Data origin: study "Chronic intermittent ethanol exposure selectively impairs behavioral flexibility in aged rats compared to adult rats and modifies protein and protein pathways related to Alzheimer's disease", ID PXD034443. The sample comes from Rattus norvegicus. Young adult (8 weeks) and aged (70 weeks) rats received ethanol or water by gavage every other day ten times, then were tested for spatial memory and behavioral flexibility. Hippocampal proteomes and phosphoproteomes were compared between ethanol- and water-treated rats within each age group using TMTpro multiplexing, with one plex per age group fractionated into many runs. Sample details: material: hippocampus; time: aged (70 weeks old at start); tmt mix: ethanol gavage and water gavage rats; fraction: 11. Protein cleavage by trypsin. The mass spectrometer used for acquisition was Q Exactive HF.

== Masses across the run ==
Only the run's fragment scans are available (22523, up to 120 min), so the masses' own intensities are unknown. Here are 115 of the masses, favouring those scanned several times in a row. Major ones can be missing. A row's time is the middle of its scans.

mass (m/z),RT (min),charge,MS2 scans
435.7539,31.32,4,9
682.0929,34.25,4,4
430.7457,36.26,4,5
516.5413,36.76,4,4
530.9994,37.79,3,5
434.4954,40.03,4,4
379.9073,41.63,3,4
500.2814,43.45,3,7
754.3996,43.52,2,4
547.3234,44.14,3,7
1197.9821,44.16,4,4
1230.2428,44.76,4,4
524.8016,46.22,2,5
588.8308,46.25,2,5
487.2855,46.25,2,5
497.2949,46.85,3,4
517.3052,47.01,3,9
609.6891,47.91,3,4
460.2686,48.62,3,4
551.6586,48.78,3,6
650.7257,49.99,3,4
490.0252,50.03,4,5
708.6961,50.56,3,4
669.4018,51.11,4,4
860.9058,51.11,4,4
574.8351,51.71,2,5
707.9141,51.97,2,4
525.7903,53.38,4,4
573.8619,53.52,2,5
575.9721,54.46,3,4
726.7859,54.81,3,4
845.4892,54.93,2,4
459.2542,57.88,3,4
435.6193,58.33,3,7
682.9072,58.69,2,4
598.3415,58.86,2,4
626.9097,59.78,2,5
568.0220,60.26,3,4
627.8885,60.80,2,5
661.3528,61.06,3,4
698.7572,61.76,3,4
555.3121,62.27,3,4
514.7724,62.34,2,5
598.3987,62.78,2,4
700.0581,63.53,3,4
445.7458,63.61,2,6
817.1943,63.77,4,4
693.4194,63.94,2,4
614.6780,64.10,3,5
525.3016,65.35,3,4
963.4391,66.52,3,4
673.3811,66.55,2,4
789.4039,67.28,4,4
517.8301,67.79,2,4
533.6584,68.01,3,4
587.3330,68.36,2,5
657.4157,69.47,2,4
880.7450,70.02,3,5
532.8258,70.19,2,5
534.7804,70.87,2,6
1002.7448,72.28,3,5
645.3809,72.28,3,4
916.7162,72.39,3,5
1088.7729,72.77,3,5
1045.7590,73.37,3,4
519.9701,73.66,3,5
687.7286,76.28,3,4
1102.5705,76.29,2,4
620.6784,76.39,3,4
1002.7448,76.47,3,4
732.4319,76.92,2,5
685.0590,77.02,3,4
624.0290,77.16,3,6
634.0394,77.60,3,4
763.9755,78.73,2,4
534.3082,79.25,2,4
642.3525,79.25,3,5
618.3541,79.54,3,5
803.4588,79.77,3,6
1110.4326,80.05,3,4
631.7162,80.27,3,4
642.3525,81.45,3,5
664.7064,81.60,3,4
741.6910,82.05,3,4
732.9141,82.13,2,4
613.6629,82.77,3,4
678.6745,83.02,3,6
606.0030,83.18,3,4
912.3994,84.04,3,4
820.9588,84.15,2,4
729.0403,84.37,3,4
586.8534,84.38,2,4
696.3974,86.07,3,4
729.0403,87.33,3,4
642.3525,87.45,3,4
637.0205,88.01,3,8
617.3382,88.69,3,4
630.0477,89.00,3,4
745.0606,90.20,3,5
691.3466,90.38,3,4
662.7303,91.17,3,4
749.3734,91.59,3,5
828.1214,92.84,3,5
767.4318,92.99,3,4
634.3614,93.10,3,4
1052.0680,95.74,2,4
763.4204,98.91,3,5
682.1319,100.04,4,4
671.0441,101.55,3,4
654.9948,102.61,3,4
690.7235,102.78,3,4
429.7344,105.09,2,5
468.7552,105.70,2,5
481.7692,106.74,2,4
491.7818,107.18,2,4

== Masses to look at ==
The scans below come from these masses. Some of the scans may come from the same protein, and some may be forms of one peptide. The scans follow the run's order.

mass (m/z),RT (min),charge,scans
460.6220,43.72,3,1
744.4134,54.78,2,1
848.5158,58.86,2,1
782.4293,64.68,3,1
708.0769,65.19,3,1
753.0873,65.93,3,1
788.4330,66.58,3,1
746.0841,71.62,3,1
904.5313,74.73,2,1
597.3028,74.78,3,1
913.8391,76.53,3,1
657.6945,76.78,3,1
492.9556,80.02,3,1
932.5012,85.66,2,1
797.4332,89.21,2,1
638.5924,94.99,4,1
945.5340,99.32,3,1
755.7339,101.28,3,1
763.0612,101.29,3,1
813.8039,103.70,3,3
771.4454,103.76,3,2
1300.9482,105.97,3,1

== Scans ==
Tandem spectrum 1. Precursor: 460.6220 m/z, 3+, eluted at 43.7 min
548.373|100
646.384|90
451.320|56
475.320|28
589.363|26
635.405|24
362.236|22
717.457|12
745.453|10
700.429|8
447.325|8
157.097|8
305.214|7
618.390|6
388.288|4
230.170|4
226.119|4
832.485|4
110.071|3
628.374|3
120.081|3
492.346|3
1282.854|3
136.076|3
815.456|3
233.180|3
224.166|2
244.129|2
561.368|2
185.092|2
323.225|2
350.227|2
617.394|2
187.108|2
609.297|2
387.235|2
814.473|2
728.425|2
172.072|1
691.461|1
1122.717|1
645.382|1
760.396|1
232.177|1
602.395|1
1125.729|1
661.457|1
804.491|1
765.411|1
Likeliest peptide: [TMTpro]-GINGVSPK[TMTpro] (confident, 99%)
From: Large ribosomal subunit protein uL30 (Rpl7, P05426)
Peak assignments: {"451.32": "y1+", "548.37": "y2+", "635.41": "y3+", "362.24": "b1+", "475.32": "b2+", "589.36": "b3+", "646.38": "b4+", "745.45": "b5+", "832.49": "b6+", "617.39": "y3-H2O+", "628.37": "b4-H2O+", "728.43": "b5-NH3+", "814.47": "b6-H2O+", "815.46": "b6-NH3+", "447.33": "a2+", "561.37": "a3+", "618.39": "a4+", "717.46": "a5+", "804.49": "a6+", "157.10": "int(GV)", "172.07": "int(NG)", "185.09": "int(SP)", "187.11": "int(VS)", "226.12": "int(GVS-H2O)", "244.13": "int(GVS)", "305.21": "tag ion"}

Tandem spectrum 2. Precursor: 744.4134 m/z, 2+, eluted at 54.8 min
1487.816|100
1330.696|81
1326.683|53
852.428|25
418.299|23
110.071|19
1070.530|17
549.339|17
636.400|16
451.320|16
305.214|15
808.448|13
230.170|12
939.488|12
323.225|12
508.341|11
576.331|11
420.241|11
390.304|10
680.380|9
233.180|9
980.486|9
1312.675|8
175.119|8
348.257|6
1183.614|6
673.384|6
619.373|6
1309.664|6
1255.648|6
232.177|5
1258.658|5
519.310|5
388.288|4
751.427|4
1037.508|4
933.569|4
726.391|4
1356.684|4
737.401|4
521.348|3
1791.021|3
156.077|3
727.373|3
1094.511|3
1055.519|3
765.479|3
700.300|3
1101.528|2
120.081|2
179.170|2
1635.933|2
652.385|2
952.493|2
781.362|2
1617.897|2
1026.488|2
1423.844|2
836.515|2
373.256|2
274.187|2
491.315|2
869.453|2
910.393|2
Likeliest peptide: [TMTpro]-LMMGDQGK[TMTpro] (confident, 99%)
From: Neurexin-1 (Nrxn1, Q63372)
Peak assignments: {"451.32": "y1+", "508.34": "y2+", "636.40": "y3+", "751.43": "y4+", "808.45": "y5+", "939.49": "y6+", "1070.53": "y7+", "418.30": "b1+", "549.34": "b2+", "680.38": "b3+", "737.40": "b4+", "852.43": "b5+", "980.49": "b6+", "1037.51": "b7+", "491.32": "y2-NH3+", "619.37": "y3-NH3+", "390.30": "a1+", "521.35": "a2+", "652.39": "a3+", "952.49": "a6+", "1487.82": "p+", "305.21": "tag ion"}

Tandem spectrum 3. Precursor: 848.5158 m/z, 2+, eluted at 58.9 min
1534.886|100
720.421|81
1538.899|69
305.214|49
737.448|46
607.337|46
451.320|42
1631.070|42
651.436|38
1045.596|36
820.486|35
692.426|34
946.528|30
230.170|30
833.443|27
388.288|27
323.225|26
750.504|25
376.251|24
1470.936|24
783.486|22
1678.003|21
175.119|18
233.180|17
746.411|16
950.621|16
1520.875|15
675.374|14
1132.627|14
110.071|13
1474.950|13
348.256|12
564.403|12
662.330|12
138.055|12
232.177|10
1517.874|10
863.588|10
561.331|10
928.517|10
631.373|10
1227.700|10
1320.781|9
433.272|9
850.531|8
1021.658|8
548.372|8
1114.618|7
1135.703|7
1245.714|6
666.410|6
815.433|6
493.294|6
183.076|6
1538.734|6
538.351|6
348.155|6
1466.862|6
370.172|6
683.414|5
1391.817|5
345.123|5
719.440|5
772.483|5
Likeliest peptide: [TMTpro]-AGQNASIVSLK[TMTpro] (confident, 99%)
From: RNA cytidine acetyltransferase (Nat10, A6HNS0)
Peak assignments: {"451.32": "y1+", "564.40": "y2+", "651.44": "y3+", "750.50": "y4+", "863.59": "y5+", "950.62": "y6+", "1021.66": "y7+", "1135.70": "y8+", "1320.78": "y10+", "376.25": "b1+", "433.27": "b2+", "561.33": "b3+", "675.37": "b4+", "746.41": "b5+", "833.44": "b6+", "946.53": "b7+", "1045.60": "b8+", "1132.63": "b9+", "1245.71": "b10+", "815.43": "b6-H2O+", "928.52": "b7-H2O+", "1114.62": "b9-H2O+", "1227.70": "b10-H2O+", "348.26": "a1+", "305.21": "tag ion"}

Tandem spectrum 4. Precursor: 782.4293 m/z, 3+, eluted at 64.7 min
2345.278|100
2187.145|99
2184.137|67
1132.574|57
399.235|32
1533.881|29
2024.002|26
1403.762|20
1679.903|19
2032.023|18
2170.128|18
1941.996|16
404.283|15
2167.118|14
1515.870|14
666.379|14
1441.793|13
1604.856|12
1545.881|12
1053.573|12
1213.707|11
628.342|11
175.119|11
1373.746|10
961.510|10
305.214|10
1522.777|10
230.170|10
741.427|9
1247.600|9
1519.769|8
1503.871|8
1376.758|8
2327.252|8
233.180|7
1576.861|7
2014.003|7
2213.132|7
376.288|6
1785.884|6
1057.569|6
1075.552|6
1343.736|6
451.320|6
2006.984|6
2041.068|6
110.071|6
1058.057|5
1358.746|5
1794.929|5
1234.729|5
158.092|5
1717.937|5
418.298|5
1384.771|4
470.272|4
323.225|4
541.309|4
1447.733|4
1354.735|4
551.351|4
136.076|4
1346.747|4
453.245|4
Likeliest peptide: [TMTpro]-VFDK[TMTpro]DGNGYISAAE[Dehydrated]LR (probable, 85%) or other (unlikely, 15%)
From: Calmodulin-1 (Calm1, P0DP29)
Peak assignments: {"175.12": "y1+", "399.24": "y3+", "470.27": "y4+", "541.31": "y5+", "628.34": "y6+", "741.43": "y7+", "961.51": "y9+", "1075.55": "y10+", "1132.57": "y11+", "1247.60": "y12+", "1679.90": "y13+", "1794.93": "y14+", "1942.00": "y15+", "404.28": "b1+", "551.35": "b2+", "666.38": "b3+", "1213.71": "b5+", "1384.77": "b7+", "1441.79": "b8+", "1604.86": "b9+", "1717.94": "b10+", "158.09": "y1-NH3+", "453.25": "y4-NH3+", "2041.07": "b14-NH3+", "376.29": "a1+", "1576.86": "a9+", "2345.28": "p+", "136.08": "imm(Y)", "305.21": "tag ion"}

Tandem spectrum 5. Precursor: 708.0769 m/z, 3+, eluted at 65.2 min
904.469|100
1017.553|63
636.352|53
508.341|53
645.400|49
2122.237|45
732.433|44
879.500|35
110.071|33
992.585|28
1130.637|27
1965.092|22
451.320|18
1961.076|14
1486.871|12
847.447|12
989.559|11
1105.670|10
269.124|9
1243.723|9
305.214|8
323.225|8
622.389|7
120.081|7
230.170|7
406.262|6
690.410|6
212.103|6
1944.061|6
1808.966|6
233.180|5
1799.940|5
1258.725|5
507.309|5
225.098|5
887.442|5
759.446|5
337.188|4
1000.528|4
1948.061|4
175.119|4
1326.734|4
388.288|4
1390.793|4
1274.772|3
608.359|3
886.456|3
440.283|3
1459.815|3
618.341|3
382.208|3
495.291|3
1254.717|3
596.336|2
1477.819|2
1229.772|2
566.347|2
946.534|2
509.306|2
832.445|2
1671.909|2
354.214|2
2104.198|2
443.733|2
Likeliest peptide: [TMTpro]-TTEPNGLILFSHGK[TMTpro] (confident, 99%)
From: Neurexin-1 (Nrxn1, Q63372)
Peak assignments: {"451.32": "y1+", "508.34": "y2+", "645.40": "y3+", "732.43": "y4+", "879.50": "y5+", "992.59": "y6+", "1105.67": "y7+", "1486.87": "y11+", "406.26": "b1+", "507.31": "b2+", "636.35": "b3+", "847.45": "b5+", "904.47": "b6+", "1017.55": "b7+", "1130.64": "b8+", "1243.72": "b9+", "1390.79": "b10+", "1477.82": "b11+", "1671.91": "b13+", "618.34": "b3-H2O+", "886.46": "b6-H2O+", "887.44": "b6-NH3+", "1000.53": "b7-NH3+", "1459.82": "b11-H2O+", "608.36": "a3+", "989.56": "a7+", "212.10": "int(PN)", "225.10": "int(SH)", "269.12": "int(PNG)", "382.21": "int(PNGL)", "495.29": "int(PNGLI)", "110.07": "imm(H)", "120.08": "imm(F)", "305.21": "tag ion"}

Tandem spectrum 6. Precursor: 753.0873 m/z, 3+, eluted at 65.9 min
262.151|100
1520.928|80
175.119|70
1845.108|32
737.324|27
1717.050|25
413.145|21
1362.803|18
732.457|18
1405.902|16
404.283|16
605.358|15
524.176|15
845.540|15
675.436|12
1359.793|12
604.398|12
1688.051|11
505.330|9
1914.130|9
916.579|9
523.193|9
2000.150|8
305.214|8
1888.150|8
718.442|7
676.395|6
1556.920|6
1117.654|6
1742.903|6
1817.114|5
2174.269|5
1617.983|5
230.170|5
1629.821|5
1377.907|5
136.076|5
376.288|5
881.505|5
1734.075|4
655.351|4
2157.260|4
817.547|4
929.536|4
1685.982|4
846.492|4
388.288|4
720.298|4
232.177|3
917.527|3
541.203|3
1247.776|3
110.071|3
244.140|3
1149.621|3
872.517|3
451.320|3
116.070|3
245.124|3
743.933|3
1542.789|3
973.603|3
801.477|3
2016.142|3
Likeliest peptide: [TMTpro]-VTVAGLAGK[TMTpro]DPVQC[Trioxidation]SR (probable, 90%)
From: Parkinson disease protein 7 homolog (Park7, O88767)
Peak assignments: {"175.12": "y1+", "262.15": "y2+", "413.15": "y3+", "541.20": "y4+", "737.32": "y6+", "404.28": "b1+", "505.33": "b2+", "604.40": "b3+", "675.44": "b4+", "732.46": "b5+", "845.54": "b6+", "916.58": "b7+", "973.60": "b8+", "1405.90": "b9+", "1520.93": "b10+", "1617.98": "b11+", "1717.05": "b12+", "1845.11": "b13+", "244.14": "y2-H2O+", "245.12": "y2-NH3+", "523.19": "y4-H2O+", "524.18": "y4-NH3+", "720.30": "y6-NH3+", "376.29": "a1+", "817.55": "a6+", "1377.91": "a9+", "1817.11": "a13+", "605.36": "int(GK[TMTpro]D)", "676.40": "int(AGK[TMTpro]D)", "305.21": "tag ion"}

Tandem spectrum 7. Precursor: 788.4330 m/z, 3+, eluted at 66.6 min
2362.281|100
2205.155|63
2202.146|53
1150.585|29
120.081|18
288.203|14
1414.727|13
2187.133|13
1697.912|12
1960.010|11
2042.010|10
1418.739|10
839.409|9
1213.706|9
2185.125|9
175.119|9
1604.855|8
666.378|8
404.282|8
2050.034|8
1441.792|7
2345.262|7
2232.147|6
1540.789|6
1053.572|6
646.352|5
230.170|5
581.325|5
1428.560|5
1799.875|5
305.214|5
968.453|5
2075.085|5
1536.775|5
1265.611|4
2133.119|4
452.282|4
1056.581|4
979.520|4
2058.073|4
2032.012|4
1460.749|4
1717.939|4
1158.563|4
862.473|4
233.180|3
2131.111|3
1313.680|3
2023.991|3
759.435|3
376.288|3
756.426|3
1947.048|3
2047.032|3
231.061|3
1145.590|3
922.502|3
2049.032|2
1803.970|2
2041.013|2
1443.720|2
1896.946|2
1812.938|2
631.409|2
Relative to scan 4, this peptide measures about 18.01 Da heavier. The peaks in common include scan 4's b1+, b3+, b5+, b8+, b9+, b10+ and y1+. Moved by the same mass: that scan's y6+ to 646.35, y7+ to 759.44, y9+ to 979.52, y11+ to 1150.59, y12+ to 1265.61.
Likeliest peptide: [TMTpro]-VFDK[TMTpro]DGNGYISAAELR (confident, 99%)
From: Calmodulin-1 (Calm1, P0DP29)
Peak assignments: {"175.12": "y1+", "288.20": "y2+", "646.35": "y6+", "759.44": "y7+", "922.50": "y8+", "979.52": "y9+", "1150.59": "y11+", "1265.61": "y12+", "1697.91": "y13+", "1812.94": "y14+", "1960.01": "y15+", "404.28": "b1+", "666.38": "b3+", "1213.71": "b5+", "1441.79": "b8+", "1604.86": "b9+", "1717.94": "b10+", "1947.05": "b13+", "2058.07": "b14-H2O+", "376.29": "a1+", "120.08": "imm(F)", "305.21": "tag ion"}

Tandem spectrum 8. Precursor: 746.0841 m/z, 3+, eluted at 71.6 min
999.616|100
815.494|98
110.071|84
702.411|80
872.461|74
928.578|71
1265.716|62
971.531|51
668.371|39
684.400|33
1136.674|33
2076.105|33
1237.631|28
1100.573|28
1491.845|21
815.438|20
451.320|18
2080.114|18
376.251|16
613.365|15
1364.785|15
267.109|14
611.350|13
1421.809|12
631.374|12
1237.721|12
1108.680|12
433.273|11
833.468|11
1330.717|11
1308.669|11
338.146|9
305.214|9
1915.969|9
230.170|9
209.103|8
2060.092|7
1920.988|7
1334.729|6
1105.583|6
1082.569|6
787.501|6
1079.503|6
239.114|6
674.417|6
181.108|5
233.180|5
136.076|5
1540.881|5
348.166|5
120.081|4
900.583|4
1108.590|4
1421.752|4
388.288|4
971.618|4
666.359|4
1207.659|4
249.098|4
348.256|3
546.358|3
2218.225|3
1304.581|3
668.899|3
Likeliest peptide: [TMTpro]-AGPTALLAHEVGFGC[Carbamidomethyl]K[TMTpro] (confident, 99%)
From: Parkinson disease protein 7 homolog (Park7, O88767)
Peak assignments: {"451.32": "y1+", "611.35": "y2+", "668.37": "y3+", "815.44": "y4+", "872.46": "y5+", "971.53": "y6+", "1100.57": "y7+", "1237.63": "y8+", "1308.67": "y9+", "1421.75": "y10+", "376.25": "b1+", "433.27": "b2+", "631.37": "b4+", "702.41": "b5+", "815.49": "b6+", "928.58": "b7+", "999.62": "b8+", "1136.67": "b9+", "1265.72": "b10+", "1364.79": "b11+", "1421.81": "b12+", "1082.57": "y7-H2O+", "613.37": "b4-H2O+", "684.40": "b5-H2O+", "348.26": "a1+", "674.42": "a5+", "787.50": "a6+", "900.58": "a7+", "971.62": "a8+", "1108.68": "a9+", "1237.72": "a10+", "181.11": "int(AH-CO)", "209.10": "int(AH)", "239.11": "int(HE-CO)", "249.10": "int(HE-H2O)", "267.11": "int(HE)", "338.15": "int(AHE)", "110.07": "imm(H)", "120.08": "imm(F)", "305.21": "tag ion"}

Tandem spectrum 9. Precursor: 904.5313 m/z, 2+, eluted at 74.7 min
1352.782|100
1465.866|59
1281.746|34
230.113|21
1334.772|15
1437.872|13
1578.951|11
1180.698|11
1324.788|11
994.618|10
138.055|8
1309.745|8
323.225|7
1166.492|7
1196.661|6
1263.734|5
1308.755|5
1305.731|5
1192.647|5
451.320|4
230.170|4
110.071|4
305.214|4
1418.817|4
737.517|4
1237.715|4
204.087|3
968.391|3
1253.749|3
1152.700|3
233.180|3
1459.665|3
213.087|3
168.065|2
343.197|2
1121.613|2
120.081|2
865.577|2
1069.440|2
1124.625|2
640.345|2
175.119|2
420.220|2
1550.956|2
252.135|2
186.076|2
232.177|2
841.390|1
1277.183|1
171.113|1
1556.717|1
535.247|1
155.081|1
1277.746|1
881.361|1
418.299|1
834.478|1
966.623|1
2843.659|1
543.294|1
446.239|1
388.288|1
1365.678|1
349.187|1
Likeliest peptide: [TMTpro]-K[TMTpro]QEWTAIIPN (confident, 99%)
From: T-cell immunomodulatory protein (Itfg1, Q8R4E1)
Peak assignments: {"230.11": "y2+", "343.20": "y3+", "737.52": "b1+", "865.58": "b2+", "994.62": "b3+", "1180.70": "b4+", "1281.75": "b5+", "1352.78": "b6+", "1465.87": "b7+", "1578.95": "b8+", "213.09": "y2-NH3+", "1263.73": "b5-H2O+", "1334.77": "b6-H2O+", "966.62": "a3+", "1152.70": "a4+", "1253.75": "a5+", "1324.79": "a6+", "1437.87": "a7+", "1550.96": "a8+", "305.21": "tag ion"}

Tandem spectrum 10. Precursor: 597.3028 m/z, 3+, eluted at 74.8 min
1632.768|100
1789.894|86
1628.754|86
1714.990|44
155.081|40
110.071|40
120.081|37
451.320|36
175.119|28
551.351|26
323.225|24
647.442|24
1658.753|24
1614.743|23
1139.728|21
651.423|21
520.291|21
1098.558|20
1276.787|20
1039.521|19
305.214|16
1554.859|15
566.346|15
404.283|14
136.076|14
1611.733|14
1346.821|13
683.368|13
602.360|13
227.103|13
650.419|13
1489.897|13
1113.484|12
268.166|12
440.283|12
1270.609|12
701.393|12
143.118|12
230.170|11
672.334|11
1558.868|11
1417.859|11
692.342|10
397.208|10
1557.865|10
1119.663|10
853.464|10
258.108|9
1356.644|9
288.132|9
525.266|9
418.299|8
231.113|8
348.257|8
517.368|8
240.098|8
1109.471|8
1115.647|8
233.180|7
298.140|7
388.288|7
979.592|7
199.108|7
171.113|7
Likeliest peptide: not identified

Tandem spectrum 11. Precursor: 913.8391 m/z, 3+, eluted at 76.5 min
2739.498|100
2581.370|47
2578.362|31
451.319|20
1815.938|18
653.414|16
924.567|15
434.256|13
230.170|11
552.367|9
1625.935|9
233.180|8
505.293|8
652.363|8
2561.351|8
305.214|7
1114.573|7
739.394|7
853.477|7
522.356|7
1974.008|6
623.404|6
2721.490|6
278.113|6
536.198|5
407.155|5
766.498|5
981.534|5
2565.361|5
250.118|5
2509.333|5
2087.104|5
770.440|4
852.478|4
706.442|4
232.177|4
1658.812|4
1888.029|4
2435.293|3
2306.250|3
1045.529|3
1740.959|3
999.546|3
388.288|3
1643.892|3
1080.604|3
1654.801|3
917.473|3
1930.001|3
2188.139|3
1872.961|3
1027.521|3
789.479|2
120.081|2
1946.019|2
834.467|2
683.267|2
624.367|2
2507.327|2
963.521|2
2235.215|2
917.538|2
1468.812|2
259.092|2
Likeliest peptide: [TMTpro]-EAFSLFDK[TMTpro]D[Dehydrated]GDGTITTK[TMTpro] (possible, 55%) or [TMTpro]-EAFSLFDK[TMTpro]DGD[Dehydrated]GTITTK[TMTpro] (unlikely, 30%)
Same sequence; the site is what is uncertain.
From: Calmodulin-1 (Calm1, P0DP29)
Peak assignments for the leading candidate: {"451.32": "y1+", "552.37": "y2+", "653.41": "y3+", "766.50": "y4+", "924.57": "y6+", "1625.94": "y10+", "1740.96": "y11+", "1888.03": "y12+", "2235.22": "y15+", "2306.25": "y16+", "434.26": "b1+", "505.29": "b2+", "652.36": "b3+", "739.39": "b4+", "852.48": "b5+", "999.55": "b6+", "1114.57": "b7+", "1643.89": "b9+", "1815.94": "b11+", "1872.96": "b12+", "1974.01": "b13+", "2087.10": "b14+", "2188.14": "b15+", "834.47": "b5-H2O+", "981.53": "b6-H2O+", "624.37": "a3+", "1946.02": "a13+", "2739.50": "p+", "120.08": "imm(F)", "305.21": "tag ion"}

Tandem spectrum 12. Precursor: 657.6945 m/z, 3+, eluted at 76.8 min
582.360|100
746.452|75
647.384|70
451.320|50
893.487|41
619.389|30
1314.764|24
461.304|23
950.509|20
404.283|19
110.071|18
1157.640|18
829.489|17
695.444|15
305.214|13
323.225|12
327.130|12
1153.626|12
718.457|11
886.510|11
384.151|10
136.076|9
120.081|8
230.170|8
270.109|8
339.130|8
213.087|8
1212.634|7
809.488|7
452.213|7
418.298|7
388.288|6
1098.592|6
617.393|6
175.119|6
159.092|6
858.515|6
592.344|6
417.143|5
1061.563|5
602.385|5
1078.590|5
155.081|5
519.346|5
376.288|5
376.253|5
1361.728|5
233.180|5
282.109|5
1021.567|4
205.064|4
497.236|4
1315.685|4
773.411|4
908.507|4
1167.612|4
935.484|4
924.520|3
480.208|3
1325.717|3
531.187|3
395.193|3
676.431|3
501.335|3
Likeliest peptide: [TMTpro]-VGWVM[Oxidation]GPDNIMK[TMTpro] (confident, 99%)
From: Kynurenine--oxoglutarate transaminase 1 (Kyat1, Q08415)
Peak assignments: {"451.32": "y1+", "582.36": "y2+", "695.44": "y3+", "809.49": "y4+", "924.52": "y5+", "1021.57": "y6+", "1078.59": "y7+", "404.28": "b1+", "461.30": "b2+", "647.38": "b3+", "746.45": "b4+", "893.49": "b5+", "950.51": "b6+", "1061.56": "y7-NH3+", "829.49": "b5-CH4SO+", "886.51": "b6-CH4SO+", "1098.59": "b8-CH4SO+", "1212.63": "b9-CH4SO+", "1325.72": "b10-CH4SO+", "376.29": "a1+", "619.39": "a3+", "718.46": "a4+", "155.08": "int(GP)", "205.06": "int(M[Oxidation]G)", "213.09": "int(PD)", "270.11": "int(GPD)", "327.13": "int(PDN)", "384.15": "int(GPDN)", "417.14": "int(M[Oxidation]GPD)", "159.09": "imm(W)", "305.21": "tag ion"}

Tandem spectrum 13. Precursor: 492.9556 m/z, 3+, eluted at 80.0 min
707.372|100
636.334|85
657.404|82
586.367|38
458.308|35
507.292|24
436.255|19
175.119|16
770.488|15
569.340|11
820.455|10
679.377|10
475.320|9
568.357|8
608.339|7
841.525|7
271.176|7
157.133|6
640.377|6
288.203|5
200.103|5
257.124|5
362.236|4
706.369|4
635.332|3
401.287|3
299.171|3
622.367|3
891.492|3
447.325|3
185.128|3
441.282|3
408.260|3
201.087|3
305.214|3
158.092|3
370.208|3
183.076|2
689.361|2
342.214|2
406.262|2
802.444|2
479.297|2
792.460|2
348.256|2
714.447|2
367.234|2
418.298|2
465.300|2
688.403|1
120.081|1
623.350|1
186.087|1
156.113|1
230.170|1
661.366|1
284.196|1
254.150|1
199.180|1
Likeliest peptide: [TMTpro]-MAEAIAQGLIR (confident, 99%)
From: Pyrroline-5-carboxylate reductase 3 (Pycr3, A0A8I5Y6S6)
Peak assignments: {"175.12": "y1+", "288.20": "y2+", "401.29": "y3+", "458.31": "y4+", "586.37": "y5+", "657.40": "y6+", "770.49": "y7+", "841.53": "y8+", "436.26": "b1+", "507.29": "b2+", "636.33": "b3+", "707.37": "b4+", "820.46": "b5+", "891.49": "b6+", "158.09": "y1-NH3+", "271.18": "y2-NH3+", "441.28": "y4-NH3+", "569.34": "y5-NH3+", "640.38": "y6-NH3+", "689.36": "b4-H2O+", "802.44": "b5-H2O+", "408.26": "a1+", "479.30": "a2+", "608.34": "a3+", "679.38": "a4+", "792.46": "a5+", "157.13": "int(AI-CO)", "183.08": "int(AE-H2O)", "185.13": "int(AI)", "186.09": "int(QG)", "200.10": "int(AQ)", "201.09": "int(AE)", "257.12": "int(AQG)", "284.20": "int(GLI)", "299.17": "int(QGL)", "370.21": "int(IAQG)", "305.21": "tag ion"}

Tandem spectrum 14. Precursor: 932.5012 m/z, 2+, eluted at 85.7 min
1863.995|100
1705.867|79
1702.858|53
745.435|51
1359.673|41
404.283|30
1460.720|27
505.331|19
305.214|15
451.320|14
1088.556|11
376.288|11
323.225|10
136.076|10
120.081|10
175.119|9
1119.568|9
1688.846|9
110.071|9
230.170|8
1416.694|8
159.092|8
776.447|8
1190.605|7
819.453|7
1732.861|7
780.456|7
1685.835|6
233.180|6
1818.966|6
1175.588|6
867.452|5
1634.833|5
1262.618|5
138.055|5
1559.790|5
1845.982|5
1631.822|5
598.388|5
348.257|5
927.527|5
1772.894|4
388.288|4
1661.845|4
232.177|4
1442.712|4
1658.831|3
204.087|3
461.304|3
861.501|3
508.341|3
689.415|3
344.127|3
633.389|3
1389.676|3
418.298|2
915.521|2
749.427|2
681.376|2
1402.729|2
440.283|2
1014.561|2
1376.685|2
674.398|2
Likeliest peptide: [TMTpro]-VTPSSPMDAWILSR (confident, 99%)
From: Valine--tRNA ligase, mitochondrial (Vars2, Q6MG21)
Peak assignments: {"175.12": "y1+", "674.40": "y5+", "745.44": "y6+", "1088.56": "y9+", "1175.59": "y10+", "1262.62": "y11+", "1359.67": "y12+", "1460.72": "y13+", "404.28": "b1+", "505.33": "b2+", "689.42": "b4+", "776.45": "b5+", "1119.57": "b8+", "1190.61": "b9+", "1376.69": "b10+", "1442.71": "y13-H2O+", "376.29": "a1+", "1864.00": "p+", "344.13": "int(PMD)", "159.09": "imm(W)", "305.21": "tag ion"}

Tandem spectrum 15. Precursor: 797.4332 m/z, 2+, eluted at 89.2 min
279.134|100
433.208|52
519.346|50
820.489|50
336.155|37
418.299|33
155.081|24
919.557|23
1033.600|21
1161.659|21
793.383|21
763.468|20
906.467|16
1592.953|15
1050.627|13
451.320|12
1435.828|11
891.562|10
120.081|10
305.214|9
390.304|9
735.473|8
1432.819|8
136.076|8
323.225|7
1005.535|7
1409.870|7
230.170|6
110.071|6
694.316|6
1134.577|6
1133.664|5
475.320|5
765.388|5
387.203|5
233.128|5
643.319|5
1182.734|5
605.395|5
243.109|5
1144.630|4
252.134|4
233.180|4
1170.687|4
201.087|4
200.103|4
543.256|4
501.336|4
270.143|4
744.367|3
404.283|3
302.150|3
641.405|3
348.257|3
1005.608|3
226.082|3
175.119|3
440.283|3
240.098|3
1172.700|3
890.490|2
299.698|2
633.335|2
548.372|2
Likeliest peptide: [TMTpro]-ITPFGVNQPGPY (confident, 99%)
From: T-cell immunomodulatory protein (Itfg1, Q8R4E1)
Peak assignments: {"279.13": "y2+", "336.16": "y3+", "433.21": "y4+", "418.30": "b1+", "519.35": "b2+", "763.47": "b4+", "820.49": "b5+", "919.56": "b6+", "1033.60": "b7+", "1161.66": "b8+", "501.34": "b2-H2O+", "1144.63": "b8-NH3+", "390.30": "a1+", "735.47": "a4+", "891.56": "a6+", "1005.61": "a7+", "1133.66": "a8+", "155.08": "int(PG)", "243.11": "int(NQ)", "252.13": "int(PGP)", "302.15": "int(PFG)", "643.32": "int(PFGVNQ)", "120.08": "imm(F)", "136.08": "imm(Y)", "305.21": "tag ion"}

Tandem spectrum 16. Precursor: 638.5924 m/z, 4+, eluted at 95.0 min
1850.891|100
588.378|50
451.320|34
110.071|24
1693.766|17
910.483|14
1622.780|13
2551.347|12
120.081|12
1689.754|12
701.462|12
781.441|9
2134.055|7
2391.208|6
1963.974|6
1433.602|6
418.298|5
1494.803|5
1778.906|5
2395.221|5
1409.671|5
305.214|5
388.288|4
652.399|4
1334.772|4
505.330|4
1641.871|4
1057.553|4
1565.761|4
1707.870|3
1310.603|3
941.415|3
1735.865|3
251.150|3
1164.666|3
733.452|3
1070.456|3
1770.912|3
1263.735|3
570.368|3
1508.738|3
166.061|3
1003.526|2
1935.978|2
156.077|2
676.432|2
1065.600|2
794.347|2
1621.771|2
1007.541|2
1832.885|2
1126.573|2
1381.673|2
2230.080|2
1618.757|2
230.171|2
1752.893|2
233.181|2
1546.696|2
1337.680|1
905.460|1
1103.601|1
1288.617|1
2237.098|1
Likeliest peptide: unidentified

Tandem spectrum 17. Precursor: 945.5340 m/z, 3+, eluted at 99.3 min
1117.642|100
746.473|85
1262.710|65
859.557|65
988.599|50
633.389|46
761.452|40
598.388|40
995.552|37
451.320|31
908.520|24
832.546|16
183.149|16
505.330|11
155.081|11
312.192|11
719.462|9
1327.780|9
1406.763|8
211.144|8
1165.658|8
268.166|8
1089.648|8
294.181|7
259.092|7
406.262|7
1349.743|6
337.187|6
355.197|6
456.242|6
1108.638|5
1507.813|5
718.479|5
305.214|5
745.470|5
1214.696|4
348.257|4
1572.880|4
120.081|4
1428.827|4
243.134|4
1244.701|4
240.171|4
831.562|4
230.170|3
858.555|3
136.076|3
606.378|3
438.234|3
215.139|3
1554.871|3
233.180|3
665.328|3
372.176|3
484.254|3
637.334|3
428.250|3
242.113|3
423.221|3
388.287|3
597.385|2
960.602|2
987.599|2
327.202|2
Likeliest peptide: [TMTpro]-TVQLIEEPITGSPGLSFYFK[TMTpro] (confident, 99%)
From: Beta-mannosidase (Manba, Q4FZV0)
Peak assignments: {"451.32": "y1+", "598.39": "y2+", "761.45": "y3+", "908.52": "y4+", "995.55": "y5+", "1108.64": "y6+", "1165.66": "y7+", "1262.71": "y8+", "1349.74": "y9+", "1406.76": "y10+", "1507.81": "y11+", "406.26": "b1+", "505.33": "b2+", "633.39": "b3+", "746.47": "b4+", "859.56": "b5+", "988.60": "b6+", "1117.64": "b7+", "1214.70": "b8+", "1327.78": "b9+", "1428.83": "b10+", "1572.88": "b12+", "1244.70": "y8-H2O+", "1554.87": "b12-H2O+", "718.48": "a4+", "831.56": "a5+", "960.60": "a6+", "1089.65": "a7+", "155.08": "int(PG)", "183.15": "int(PI-CO)", "211.14": "int(PI)", "215.14": "int(IT)", "242.11": "int(GSP)", "243.13": "int(IE)", "259.09": "int(EE)", "268.17": "int(PGL)", "294.18": "int(PIT-H2O)", "312.19": "int(PIT)", "355.20": "int(SPGL)", "372.18": "int(IEE)", "456.24": "int(PITGS)", "665.33": "int(PGLSFY)", "120.08": "imm(F)", "136.08": "imm(Y)", "305.21": "tag ion"}

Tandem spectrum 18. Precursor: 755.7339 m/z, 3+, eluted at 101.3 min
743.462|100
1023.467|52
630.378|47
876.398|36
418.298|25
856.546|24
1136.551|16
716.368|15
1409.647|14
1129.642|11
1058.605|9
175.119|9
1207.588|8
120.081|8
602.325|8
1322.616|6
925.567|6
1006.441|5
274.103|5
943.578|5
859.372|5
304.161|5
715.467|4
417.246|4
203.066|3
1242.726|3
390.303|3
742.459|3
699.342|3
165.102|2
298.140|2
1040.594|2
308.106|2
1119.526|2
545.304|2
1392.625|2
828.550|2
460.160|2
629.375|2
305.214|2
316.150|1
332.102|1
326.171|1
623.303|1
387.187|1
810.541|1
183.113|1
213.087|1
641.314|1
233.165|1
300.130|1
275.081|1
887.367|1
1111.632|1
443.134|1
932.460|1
Likeliest peptide: [TMTpro]-LPDLISDALFC[Carbamidomethyl]NGQIER (confident, 99%)
From: Neurexin-1 (Nrxn1, Q63372)
Peak assignments: {"175.12": "y1+", "304.16": "y2+", "417.25": "y3+", "545.30": "y4+", "602.33": "y5+", "716.37": "y6+", "876.40": "y7+", "1023.47": "y8+", "1136.55": "y9+", "1207.59": "y10+", "1322.62": "y11+", "1409.65": "y12+", "418.30": "b1+", "630.38": "b3+", "743.46": "b4+", "856.55": "b5+", "943.58": "b6+", "1058.61": "b7+", "1129.64": "b8+", "1242.73": "b9+", "699.34": "y6-NH3+", "859.37": "y7-NH3+", "1006.44": "y8-NH3+", "1119.53": "y9-NH3+", "1392.63": "y12-NH3+", "925.57": "b6-H2O+", "1040.59": "b7-H2O+", "1111.63": "b8-H2O+", "390.30": "a1+", "715.47": "a4+", "828.55": "a5+", "203.07": "int(SD)", "213.09": "int(PD)", "274.10": "int(SDA)", "275.08": "int(C[Carbamidomethyl]N)", "298.14": "int(ISD-H2O)", "300.13": "int(NGQ)", "308.11": "int(FC[Carbamidomethyl])", "316.15": "int(ISD)", "326.17": "int(PDL)", "332.10": "int(C[Carbamidomethyl]NG)", "387.19": "int(ISDA)", "460.16": "int(C[Carbamidomethyl]NGQ)", "641.31": "int(PDLISD)", "120.08": "imm(F)", "305.21": "tag ion"}

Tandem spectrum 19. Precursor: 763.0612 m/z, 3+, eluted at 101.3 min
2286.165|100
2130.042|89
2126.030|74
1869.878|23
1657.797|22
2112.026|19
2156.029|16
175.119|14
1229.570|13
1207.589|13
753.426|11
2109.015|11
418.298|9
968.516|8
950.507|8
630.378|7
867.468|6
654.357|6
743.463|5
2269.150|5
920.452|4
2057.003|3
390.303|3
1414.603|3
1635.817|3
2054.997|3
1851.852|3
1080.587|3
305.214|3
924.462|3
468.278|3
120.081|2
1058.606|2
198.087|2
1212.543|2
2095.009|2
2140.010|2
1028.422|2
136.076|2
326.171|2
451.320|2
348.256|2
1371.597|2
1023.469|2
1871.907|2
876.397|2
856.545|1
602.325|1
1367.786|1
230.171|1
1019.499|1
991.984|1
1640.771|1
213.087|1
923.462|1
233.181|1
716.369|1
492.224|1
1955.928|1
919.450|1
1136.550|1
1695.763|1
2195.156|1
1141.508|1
Relative to scan 18, this peptide measures about 21.98 Da heavier. The peaks in common include that scan's b5+, y1+, y5+, y6+, y7+, y8+, y9+ and y10+. Moved by the same mass: scan 18's b7+ to 1080.59.
Likeliest peptide: [TMTpro]-LPDLISDALFC[Carbamidomethyl]NGQIER with a sodium ion in place of a proton (+21.982 Da) (unlocalised) (probable, 90%)
From: Neurexin-1 (Nrxn1, Q63372)
Peak assignments: {"175.12": "y1+", "602.33": "y5+", "716.37": "y6+", "876.40": "y7+", "1023.47": "y8+", "1136.55": "y9+", "1207.59": "y10+", "1657.80": "y14+", "1869.88": "y16+", "418.30": "b1+", "630.38": "b3+", "743.46": "b4+", "856.55": "b5+", "1080.59": "b7+", "1414.60": "y12-NH3+", "1640.77": "y14-NH3+", "1851.85": "y16-H2O+", "390.30": "a1+", "326.17": "int(PDL)", "492.22": "int(ALFC[Carbamidomethyl])", "120.08": "imm(F)", "305.21": "tag ion"}

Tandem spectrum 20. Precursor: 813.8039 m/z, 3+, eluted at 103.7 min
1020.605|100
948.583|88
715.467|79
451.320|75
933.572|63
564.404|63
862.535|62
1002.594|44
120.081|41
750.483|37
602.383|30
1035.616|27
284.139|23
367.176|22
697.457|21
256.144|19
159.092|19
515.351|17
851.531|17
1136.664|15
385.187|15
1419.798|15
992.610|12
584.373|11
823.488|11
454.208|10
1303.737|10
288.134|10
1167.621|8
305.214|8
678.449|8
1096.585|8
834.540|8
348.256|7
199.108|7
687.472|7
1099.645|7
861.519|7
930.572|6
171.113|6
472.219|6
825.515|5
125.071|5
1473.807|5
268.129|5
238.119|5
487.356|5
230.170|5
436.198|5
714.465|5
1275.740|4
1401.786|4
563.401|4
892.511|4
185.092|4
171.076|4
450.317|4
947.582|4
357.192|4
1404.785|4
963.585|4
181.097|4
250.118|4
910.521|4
Likeliest peptide: [TMTpro]-PISLFASPWTSPTWLK[TMTpro] (confident, 99%)
From: Glucosylceramidase (Gba1, B2RYC9)
Peak assignments: {"451.32": "y1+", "564.40": "y2+", "750.48": "y3+", "851.53": "y4+", "948.58": "y5+", "1035.62": "y6+", "1136.66": "y7+", "1419.80": "y9+", "515.35": "b2+", "602.38": "b3+", "715.47": "b4+", "862.54": "b5+", "933.57": "b6+", "1020.61": "b7+", "1303.74": "b9+", "1404.79": "b10+", "930.57": "y5-H2O+", "1401.79": "y9-H2O+", "584.37": "b3-H2O+", "697.46": "b4-H2O+", "1002.59": "b7-H2O+", "1099.65": "b8-H2O+", "1473.81": "b11-H2O+", "487.36": "a2+", "687.47": "a4+", "834.54": "a5+", "992.61": "a7+", "1275.74": "a9+", "171.11": "int(PT-CO)", "181.10": "int(PT-H2O)", "185.09": "int(SP)", "199.11": "int(PT)", "256.14": "int(PW-CO)", "284.14": "int(PW)", "288.13": "int(WT)", "367.18": "int(PWT-H2O)", "385.19": "int(PWT)", "472.22": "int(SPWT)", "120.08": "imm(F)", "159.09": "imm(W)", "305.21": "tag ion"}

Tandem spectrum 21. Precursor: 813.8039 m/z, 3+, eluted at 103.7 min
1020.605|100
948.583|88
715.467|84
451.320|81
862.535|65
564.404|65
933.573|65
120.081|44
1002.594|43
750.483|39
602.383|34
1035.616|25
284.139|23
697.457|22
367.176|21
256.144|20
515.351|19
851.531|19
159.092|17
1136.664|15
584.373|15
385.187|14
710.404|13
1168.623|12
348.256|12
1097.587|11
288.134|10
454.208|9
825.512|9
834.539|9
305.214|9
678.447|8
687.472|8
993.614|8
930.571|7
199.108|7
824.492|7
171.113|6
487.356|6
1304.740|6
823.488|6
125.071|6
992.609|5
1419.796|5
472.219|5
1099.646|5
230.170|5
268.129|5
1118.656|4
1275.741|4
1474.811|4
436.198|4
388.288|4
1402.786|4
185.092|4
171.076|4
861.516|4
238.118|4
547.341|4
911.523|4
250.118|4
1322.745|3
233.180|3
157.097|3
Same precursor as scan 20 and at about the same time. The peaks in common include scan 20's y1+, y2+, y3+, y4+, y5+, y6+, y7+ and y9+.
Likeliest peptide: [TMTpro]-PISLFASPWTSPTWLK[TMTpro] (confident, 99%)
From: Glucosylceramidase (Gba1, B2RYC9)
Peak assignments: {"451.32": "y1+", "564.40": "y2+", "750.48": "y3+", "851.53": "y4+", "948.58": "y5+", "1035.62": "y6+", "1136.66": "y7+", "1322.75": "y8+", "1419.80": "y9+", "710.40": "y9++", "515.35": "b2+", "602.38": "b3+", "715.47": "b4+", "862.54": "b5+", "933.57": "b6+", "1020.61": "b7+", "930.57": "y5-H2O+", "1118.66": "y7-H2O+", "1304.74": "y8-H2O+", "584.37": "b3-H2O+", "697.46": "b4-H2O+", "1002.59": "b7-H2O+", "1099.65": "b8-H2O+", "487.36": "a2+", "687.47": "a4+", "834.54": "a5+", "992.61": "a7+", "157.10": "int(SP-CO)", "171.11": "int(PT-CO)", "185.09": "int(SP)", "199.11": "int(PT)", "256.14": "int(PW-CO)", "284.14": "int(PW)", "288.13": "int(WT)", "367.18": "int(PWT-H2O)", "385.19": "int(PWT)", "472.22": "int(SPWT)", "120.08": "imm(F)", "159.09": "imm(W)", "305.21": "tag ion"}

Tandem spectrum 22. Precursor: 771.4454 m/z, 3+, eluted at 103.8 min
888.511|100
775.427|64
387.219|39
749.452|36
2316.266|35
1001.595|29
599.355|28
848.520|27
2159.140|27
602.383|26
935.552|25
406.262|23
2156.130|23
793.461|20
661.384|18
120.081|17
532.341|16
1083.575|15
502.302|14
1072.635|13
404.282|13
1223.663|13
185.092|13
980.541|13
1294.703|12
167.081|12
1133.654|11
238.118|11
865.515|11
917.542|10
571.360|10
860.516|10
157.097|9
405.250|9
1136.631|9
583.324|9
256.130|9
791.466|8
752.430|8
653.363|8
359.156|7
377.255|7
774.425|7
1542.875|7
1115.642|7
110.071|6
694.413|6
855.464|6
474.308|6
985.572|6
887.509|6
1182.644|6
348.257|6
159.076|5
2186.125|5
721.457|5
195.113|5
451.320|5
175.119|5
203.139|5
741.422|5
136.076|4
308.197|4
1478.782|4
Likeliest peptide: [TMTpro]-TPVFVSPTPPPPPPPLPSAL (confident, 99%)
From: Actin-binding protein WASF1 (Wasf1, Q5BJU7)
Peak assignments: {"203.14": "y2+", "694.41": "y7+", "791.47": "y8+", "888.51": "y9+", "985.57": "y10+", "406.26": "b1+", "602.38": "b3+", "749.45": "b4+", "848.52": "b5+", "935.55": "b6+", "1133.65": "b8+", "917.54": "b6-H2O+", "1115.64": "b8-H2O+", "721.46": "a4+", "238.12": "int(PSA-H2O)", "256.13": "int(PSA)", "308.20": "int(PPL)", "405.25": "int(PPPL)", "502.30": "int(PPPPL)", "583.32": "int(PPPPPP)", "599.36": "int(PPPPPL)", "120.08": "imm(F)"}

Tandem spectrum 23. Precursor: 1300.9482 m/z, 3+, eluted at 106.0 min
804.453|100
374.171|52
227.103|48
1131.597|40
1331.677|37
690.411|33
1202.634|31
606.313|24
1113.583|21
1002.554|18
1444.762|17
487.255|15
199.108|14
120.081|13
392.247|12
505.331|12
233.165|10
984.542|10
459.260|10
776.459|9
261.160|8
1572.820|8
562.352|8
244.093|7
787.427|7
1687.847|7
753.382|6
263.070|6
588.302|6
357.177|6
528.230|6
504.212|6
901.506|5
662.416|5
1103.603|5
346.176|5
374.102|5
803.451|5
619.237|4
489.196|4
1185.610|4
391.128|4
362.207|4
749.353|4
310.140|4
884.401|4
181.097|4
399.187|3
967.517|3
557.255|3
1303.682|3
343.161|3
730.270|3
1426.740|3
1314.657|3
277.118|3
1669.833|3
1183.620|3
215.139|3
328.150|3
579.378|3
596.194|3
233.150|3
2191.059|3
Likeliest peptide: [TMTpro]-SLGQNPTEAELQDM[Oxidation]INEVDADGNGTIDFPEFLT (confident, 99%)
From: Calmodulin-1 (Calm1, P0DP29)
Peak assignments: {"233.15": "y2+", "606.31": "y5+", "753.38": "y6+", "392.25": "b1+", "505.33": "b2+", "562.35": "b3+", "690.41": "b4+", "804.45": "b5+", "901.51": "b6+", "1002.55": "b7+", "1131.60": "b8+", "1202.63": "b9+", "1331.68": "b10+", "1444.76": "b11+", "1572.82": "b12+", "1687.85": "b13+", "2191.06": "b17+", "215.14": "y2-H2O+", "362.21": "y3-H2O+", "588.30": "y5-H2O+", "787.43": "b5-NH3+", "984.54": "b7-H2O+", "1113.58": "b8-H2O+", "1185.61": "b9-NH3+", "1314.66": "b10-NH3+", "1426.74": "b11-H2O+", "1669.83": "b13-H2O+", "662.42": "a4+", "776.46": "a5+", "1103.60": "a8+", "1303.68": "a10+", "181.10": "int(PT-H2O)", "199.11": "int(PT)", "227.10": "int(PE)", "233.17": "int(FL-CO)", "244.09": "int(QD)", "261.16": "int(FL)", "263.07": "int(DM[Oxidation])", "277.12": "int(EF)", "310.14": "int(PTE-H2O)", "328.15": "int(PTE)", "343.16": "int(NEV)", "357.18": "int(LQD)", "374.17": "int(FPE)", "391.13": "int(QDM[Oxidation])", "399.19": "int(PTEA)", "487.26": "int(PEFL)", "489.20": "int(DFPE)", "504.21": "int(LQDM[Oxidation])", "528.23": "int(PTEAE)", "120.08": "imm(F)"}

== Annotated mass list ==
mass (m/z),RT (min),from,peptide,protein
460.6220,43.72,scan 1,[TMTpro]-GINGVSPK[TMTpro],Rpl7
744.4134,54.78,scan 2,[TMTpro]-LMMGDQGK[TMTpro],Nrxn1
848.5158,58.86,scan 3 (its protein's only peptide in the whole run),[TMTpro]-AGQNASIVSLK[TMTpro],Nat10 (rests on one peptide)
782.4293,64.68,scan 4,[TMTpro]-VFDK[TMTpro]DGNGYISAAE[Dehydrated]LR,Calm1
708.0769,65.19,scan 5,[TMTpro]-TTEPNGLILFSHGK[TMTpro],Nrxn1
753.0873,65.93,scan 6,[TMTpro]-VTVAGLAGK[TMTpro]DPVQC[Trioxidation]SR,Park7
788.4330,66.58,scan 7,[TMTpro]-VFDK[TMTpro]DGNGYISAAELR,Calm1
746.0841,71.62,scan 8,[TMTpro]-AGPTALLAHEVGFGC[Carbamidomethyl]K[TMTpro],Park7
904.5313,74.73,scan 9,[TMTpro]-K[TMTpro]QEWTAIIPN,Itfg1
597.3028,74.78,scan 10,unlabelled,-
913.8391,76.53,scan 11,[TMTpro]-EAFSLFDK[TMTpro]D[Dehydrated]GDGTITTK[TMTpro] (site uncertain),Calm1
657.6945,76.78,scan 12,[TMTpro]-VGWVM[Oxidation]GPDNIMK[TMTpro],Kyat1
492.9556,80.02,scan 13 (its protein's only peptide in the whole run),[TMTpro]-MAEAIAQGLIR,Pycr3 (rests on one peptide)
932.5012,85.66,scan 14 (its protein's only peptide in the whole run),[TMTpro]-VTPSSPMDAWILSR,Vars2 (rests on one peptide)
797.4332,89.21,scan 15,[TMTpro]-ITPFGVNQPGPY,Itfg1
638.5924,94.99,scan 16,unlabelled,-
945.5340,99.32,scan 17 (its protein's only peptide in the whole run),[TMTpro]-TVQLIEEPITGSPGLSFYFK[TMTpro],Manba (rests on one peptide)
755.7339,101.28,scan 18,[TMTpro]-LPDLISDALFC[Carbamidomethyl]NGQIER,Nrxn1
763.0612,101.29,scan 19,"[TMTpro]-LPDLISDALFC[Carbamidomethyl]NGQIER and a sodium ion in place of a proton (+21.982 Da), position not fixed by the fragments",Nrxn1
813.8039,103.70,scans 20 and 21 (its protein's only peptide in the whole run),[TMTpro]-PISLFASPWTSPTWLK[TMTpro],Gba1 (rests on one peptide)
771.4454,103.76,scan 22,[TMTpro]-TPVFVSPTPPPPPPPLPSAL,Wasf1
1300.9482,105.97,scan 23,[TMTpro]-SLGQNPTEAELQDM[Oxidation]INEVDADGNGTIDFPEFLT,Calm1

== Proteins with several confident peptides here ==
- Scans 2, 5, 18 and 19: 3 peptides of Neurexin-1 (Nrxn1, Q63372). These scans cover residues 268-275, 533-546 and 1085-1101 of its 1530 residues.
- Scans 4, 7, 11 and 23: 3 peptides of Calmodulin-1 (Calm1, P0DP29). These scans cover residues 15-31, 39-71 and 92-107 of its 149 residues.
- Scans 6 and 8: 2 peptides of Parkinson disease protein 7 homolog (Park7, O88767). These scans cover residues 33-48 and 107-122 of its 189 residues.
- Scans 9 and 15: 2 peptides of T-cell immunomodulatory protein (Itfg1, Q8R4E1). These scans cover residues 455-466 and 528-537 of its 610 residues.